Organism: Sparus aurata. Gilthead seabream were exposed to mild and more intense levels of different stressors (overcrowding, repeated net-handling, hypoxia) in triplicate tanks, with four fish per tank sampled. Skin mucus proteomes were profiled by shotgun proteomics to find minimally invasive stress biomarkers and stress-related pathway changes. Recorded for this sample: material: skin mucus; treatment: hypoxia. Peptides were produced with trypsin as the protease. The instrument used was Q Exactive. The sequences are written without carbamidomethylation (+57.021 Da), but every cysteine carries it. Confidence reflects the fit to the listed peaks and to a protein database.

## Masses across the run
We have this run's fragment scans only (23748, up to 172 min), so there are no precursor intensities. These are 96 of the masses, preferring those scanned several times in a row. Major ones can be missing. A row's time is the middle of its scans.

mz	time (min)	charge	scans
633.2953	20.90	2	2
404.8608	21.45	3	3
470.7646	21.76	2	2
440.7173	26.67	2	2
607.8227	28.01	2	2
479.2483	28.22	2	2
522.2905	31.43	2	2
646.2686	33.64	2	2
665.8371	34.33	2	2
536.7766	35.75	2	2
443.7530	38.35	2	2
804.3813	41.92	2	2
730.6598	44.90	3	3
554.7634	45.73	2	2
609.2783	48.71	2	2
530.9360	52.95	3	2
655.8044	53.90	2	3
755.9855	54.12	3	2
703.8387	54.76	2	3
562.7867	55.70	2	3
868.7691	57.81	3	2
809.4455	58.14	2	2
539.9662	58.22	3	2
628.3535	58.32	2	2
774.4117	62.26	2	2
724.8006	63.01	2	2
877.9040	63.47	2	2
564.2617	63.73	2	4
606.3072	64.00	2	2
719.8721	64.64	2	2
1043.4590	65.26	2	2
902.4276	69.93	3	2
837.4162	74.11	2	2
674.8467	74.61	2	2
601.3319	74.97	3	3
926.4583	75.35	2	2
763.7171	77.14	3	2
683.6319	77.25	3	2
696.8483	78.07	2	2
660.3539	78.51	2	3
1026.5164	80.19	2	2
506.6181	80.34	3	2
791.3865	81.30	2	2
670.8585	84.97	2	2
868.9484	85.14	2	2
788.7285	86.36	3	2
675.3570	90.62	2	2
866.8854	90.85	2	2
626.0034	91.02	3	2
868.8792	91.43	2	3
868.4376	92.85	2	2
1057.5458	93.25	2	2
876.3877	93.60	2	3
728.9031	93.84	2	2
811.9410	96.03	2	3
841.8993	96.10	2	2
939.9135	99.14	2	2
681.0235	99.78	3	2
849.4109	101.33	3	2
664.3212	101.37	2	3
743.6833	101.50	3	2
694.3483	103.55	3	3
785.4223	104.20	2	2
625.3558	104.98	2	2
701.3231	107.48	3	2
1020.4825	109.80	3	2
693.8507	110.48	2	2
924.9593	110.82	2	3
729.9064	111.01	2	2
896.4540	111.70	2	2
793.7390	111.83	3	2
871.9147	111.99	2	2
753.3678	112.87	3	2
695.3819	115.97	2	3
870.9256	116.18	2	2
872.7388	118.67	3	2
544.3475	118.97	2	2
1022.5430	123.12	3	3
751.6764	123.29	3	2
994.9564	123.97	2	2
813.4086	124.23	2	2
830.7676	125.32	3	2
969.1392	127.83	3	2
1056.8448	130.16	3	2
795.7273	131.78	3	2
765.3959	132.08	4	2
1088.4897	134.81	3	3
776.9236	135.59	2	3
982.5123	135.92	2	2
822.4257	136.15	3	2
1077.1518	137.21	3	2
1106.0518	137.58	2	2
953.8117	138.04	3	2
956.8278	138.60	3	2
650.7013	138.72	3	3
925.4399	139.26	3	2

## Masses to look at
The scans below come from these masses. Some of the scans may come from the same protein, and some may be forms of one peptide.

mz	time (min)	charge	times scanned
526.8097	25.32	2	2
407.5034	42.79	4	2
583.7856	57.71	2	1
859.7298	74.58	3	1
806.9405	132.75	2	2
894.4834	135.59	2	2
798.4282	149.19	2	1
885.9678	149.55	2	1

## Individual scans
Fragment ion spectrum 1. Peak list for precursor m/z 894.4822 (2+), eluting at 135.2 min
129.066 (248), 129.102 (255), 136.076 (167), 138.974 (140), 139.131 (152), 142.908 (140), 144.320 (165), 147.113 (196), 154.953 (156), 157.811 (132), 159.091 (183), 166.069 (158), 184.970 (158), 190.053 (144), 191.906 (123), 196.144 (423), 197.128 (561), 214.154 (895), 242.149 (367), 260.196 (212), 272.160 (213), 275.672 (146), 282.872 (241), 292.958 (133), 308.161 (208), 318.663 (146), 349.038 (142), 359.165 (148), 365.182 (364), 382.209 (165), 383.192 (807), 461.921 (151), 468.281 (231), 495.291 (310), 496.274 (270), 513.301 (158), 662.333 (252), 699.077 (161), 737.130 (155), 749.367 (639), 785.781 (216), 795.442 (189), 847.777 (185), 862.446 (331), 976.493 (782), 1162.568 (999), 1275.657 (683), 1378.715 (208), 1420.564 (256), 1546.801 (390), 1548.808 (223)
ID: QITGLLWNLSSADELK
Probability: 0.99
Peak labels: 147.113 (y(1)), 260.196 (y(2)), 662.333 (y(6)), 749.367 (y(7)), 862.446 (y(8)), 976.493 (y(9)), 1162.568 (y(10)), 1275.657 (y(11)), 1546.801 (y(14)), 242.149 (b(2)), 513.301 (b(5)), 129.102 (y(1)-H2O), 382.209 (b(4)-H2O), 383.192 (b(4)-NH3), 495.291 (b(5)-H2O), 496.274 (b(5)-NH3), 795.442 (b(7)-NH3), 214.154 (a(2)), 272.160 (ITG internal), 159.091 (imm W)

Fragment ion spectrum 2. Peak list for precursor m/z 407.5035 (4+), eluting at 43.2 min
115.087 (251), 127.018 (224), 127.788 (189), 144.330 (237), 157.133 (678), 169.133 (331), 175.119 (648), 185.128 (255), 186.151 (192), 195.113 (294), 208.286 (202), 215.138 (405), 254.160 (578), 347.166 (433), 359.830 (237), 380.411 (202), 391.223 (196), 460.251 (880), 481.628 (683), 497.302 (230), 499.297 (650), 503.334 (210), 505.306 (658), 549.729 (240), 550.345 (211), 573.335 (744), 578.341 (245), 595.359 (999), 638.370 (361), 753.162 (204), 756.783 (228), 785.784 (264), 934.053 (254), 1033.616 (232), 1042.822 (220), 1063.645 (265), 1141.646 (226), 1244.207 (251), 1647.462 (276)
ID: IAPRPVAGPLRPQVR
Probability: 0.90
Peak labels: 175.119 (y(1)), 499.297 (y(4)), 497.302 (y(9)(2+)), 595.359 (y(11)(2+)), 481.628 (y(13)(3+)), 505.306 (y(14)(3+)), 185.128 (b(2)), 638.370 (y(5)-NH3), 157.133 (a(2)), 578.341 (PRPVAG internal)

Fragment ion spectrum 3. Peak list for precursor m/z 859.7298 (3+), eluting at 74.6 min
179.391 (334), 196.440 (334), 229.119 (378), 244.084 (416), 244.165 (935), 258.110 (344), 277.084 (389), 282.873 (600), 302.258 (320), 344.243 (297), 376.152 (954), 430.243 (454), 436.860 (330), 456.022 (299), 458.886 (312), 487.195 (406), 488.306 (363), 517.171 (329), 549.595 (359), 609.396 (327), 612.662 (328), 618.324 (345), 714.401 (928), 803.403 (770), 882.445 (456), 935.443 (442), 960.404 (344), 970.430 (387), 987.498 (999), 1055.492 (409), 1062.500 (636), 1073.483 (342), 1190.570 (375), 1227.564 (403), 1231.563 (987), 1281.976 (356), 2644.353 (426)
ID: TTGGRHVSSSTWEQQMNASTWPK picked at isotope +1
Probability: 0.50
Other possibilities: TTGGRHVSSSTWEQ[Deamidated]QMNASTWPK, 0.35
Peak labels under the best match: 244.165 (y(2)), 430.243 (y(3)), 618.324 (y(5)), 803.403 (y(7)), 1062.500 (y(9)), 1190.570 (y(10))

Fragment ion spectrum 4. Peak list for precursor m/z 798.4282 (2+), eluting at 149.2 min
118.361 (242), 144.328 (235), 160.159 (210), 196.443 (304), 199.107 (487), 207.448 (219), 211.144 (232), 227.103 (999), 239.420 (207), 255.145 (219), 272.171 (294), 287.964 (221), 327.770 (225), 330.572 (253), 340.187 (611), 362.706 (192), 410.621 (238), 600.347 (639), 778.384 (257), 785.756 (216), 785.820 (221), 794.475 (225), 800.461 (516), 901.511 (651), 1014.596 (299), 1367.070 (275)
ID: [Gln->pyro-Glu]-QMLPELTSLLTNPR
Probability: 0.90
Peak labels: 272.171 (y(2)), 600.347 (y(5)), 800.461 (y(7)), 901.511 (y(8)), 1014.596 (y(9)), 255.145 (y(2)-NH3), 778.384 (b(7)-H2O), 340.187 (LPE internal)

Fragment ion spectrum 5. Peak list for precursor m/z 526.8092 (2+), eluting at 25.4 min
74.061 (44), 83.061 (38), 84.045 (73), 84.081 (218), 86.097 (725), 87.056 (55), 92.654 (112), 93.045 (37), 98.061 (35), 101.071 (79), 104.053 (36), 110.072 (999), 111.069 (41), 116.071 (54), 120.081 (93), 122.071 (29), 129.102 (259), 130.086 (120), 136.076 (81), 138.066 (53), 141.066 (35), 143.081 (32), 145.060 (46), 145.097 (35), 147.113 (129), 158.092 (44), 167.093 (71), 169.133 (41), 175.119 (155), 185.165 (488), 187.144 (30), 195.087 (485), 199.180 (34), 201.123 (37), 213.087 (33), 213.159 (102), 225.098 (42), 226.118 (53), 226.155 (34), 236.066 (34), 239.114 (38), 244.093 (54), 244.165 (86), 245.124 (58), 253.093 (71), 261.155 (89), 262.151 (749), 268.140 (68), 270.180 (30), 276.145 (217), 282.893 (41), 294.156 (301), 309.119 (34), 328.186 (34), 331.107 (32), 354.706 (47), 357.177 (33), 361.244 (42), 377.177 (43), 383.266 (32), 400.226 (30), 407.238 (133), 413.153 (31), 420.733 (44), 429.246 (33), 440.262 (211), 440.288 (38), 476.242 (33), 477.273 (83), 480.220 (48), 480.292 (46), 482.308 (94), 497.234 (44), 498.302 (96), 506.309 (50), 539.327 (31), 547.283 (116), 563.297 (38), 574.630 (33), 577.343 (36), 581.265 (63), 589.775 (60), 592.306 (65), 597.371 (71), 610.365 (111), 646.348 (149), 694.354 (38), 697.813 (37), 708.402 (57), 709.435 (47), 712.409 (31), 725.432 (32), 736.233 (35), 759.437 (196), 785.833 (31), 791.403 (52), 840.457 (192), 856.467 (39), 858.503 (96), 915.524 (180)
ID: VLDQVHTIK
Probability: 0.99
Peak labels: 147.113 (y(1)), 361.244 (y(3)), 498.302 (y(4)), 597.371 (y(5)), 725.432 (y(6)), 840.457 (y(7)), 420.733 (y(7)(2+)), 477.273 (y(8)(2+)), 213.159 (b(2)), 328.186 (b(3)), 129.102 (y(1)-H2O), 130.086 (y(1)-NH3), 480.292 (y(4)-H2O), 708.402 (y(6)-NH3), 354.706 (y(6)-NH3(2+)), 185.165 (a(2)), 357.177 (LDQ internal), 480.220 (DQVH internal), 74.061 (imm T), 84.045 (imm Q-NH3), 84.081 (imm K-NH3), 86.097 (imm L/I), 101.071 (imm Q), 110.072 (imm H)

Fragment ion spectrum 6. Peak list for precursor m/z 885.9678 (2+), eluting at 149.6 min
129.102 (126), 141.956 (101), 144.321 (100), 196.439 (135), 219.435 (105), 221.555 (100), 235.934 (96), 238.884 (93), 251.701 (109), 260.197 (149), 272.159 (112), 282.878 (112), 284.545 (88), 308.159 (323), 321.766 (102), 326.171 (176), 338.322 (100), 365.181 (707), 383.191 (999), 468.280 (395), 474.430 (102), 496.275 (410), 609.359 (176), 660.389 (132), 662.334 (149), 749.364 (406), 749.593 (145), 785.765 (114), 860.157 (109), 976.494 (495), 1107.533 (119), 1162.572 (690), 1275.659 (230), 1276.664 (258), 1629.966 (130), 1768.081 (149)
Against scan 1, this peptide measures about 17.03 Da lighter. Recurring here: scan 1's y(2), y(6), y(7), y(9), y(10) and y(11). Shifted by that mass: that scan's b(5) to 496.275.
ID: [Gln->pyro-Glu]-QITGLLWNLSSADELK
Probability: 0.99
Peak labels: 260.197 (y(2)), 662.334 (y(6)), 749.364 (y(7)), 976.494 (y(9)), 1162.572 (y(10)), 1275.659 (y(11)), 326.171 (b(3)), 383.191 (b(4)), 496.275 (b(5)), 609.359 (b(6)), 129.102 (y(1)-H2O), 308.159 (b(3)-H2O), 365.181 (b(4)-H2O), 468.280 (a(5)), 272.159 (ITG internal), 1276.664 (y(11) 13C)

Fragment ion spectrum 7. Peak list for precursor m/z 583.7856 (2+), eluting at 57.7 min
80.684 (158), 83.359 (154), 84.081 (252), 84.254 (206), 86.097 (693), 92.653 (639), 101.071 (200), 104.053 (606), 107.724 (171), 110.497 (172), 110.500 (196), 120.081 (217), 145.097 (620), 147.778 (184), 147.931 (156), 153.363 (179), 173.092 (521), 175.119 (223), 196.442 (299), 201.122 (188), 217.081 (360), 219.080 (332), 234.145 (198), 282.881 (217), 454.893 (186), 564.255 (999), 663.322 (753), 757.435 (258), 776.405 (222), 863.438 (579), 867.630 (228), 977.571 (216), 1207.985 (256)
ID: TAMSLVGNMSR
Probability: 0.99
Peak labels: 175.119 (y(1)), 564.255 (y(5)), 663.322 (y(6)), 776.405 (y(7)), 863.438 (y(8)), 173.092 (b(2)), 145.097 (a(2)), 201.122 (SL internal), 219.080 (MS internal), 86.097 (imm L/I), 104.053 (imm M)

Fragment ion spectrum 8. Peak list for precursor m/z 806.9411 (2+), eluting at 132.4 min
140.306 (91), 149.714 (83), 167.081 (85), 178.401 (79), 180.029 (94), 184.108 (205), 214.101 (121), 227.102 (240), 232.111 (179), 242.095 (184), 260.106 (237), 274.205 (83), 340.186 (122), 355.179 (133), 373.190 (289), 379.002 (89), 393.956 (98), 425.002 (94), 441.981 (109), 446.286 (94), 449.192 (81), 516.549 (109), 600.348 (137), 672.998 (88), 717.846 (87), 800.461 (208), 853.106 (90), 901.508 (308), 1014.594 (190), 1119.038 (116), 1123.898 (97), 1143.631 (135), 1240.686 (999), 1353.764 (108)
Compared with scan 4, this peptide measures about 17.03 Da heavier. Recurring here: scan 4's y(5), y(7), y(8) and y(9).
ID: QMLPELTSLLTNPR
Probability: 0.99
Peak labels: 600.348 (y(5)), 800.461 (y(7)), 901.508 (y(8)), 1014.594 (y(9)), 1143.631 (y(10)), 1240.686 (y(11)), 1353.764 (y(12)), 260.106 (b(2)), 373.190 (b(3)), 242.095 (b(2)-H2O), 355.179 (b(3)-H2O), 232.111 (a(2)), 227.102 (PE internal), 340.186 (LPE internal)

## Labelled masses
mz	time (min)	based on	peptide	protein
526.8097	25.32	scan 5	VLDQVHTIK	PKP1
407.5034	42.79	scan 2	IAPRPVAGPLRPQVR	RPL13
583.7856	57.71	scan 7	TAMSLVGNMSR	PKP1
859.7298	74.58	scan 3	TTGGRHVSSSTWEQQMNASTWPK picked at isotope +1 (uncertain)	PKP1
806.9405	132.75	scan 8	QMLPELTSLLTNPR	PKP1
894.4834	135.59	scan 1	QITGLLWNLSSADELK	PKP1
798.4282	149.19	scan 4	[Gln->pyro-Glu]-QMLPELTSLLTNPR	PKP1
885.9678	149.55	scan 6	[Gln->pyro-Glu]-QITGLLWNLSSADELK	PKP1

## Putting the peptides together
- Scans 1, 3, 4, 5, 6, 7 and 8: 5 peptides of Plakophilin 1 (PKP1, A0A671YI06). These scans cover residues 36-44, 111-133, 350-365, 595-605 and 616-629 of its 727 residues.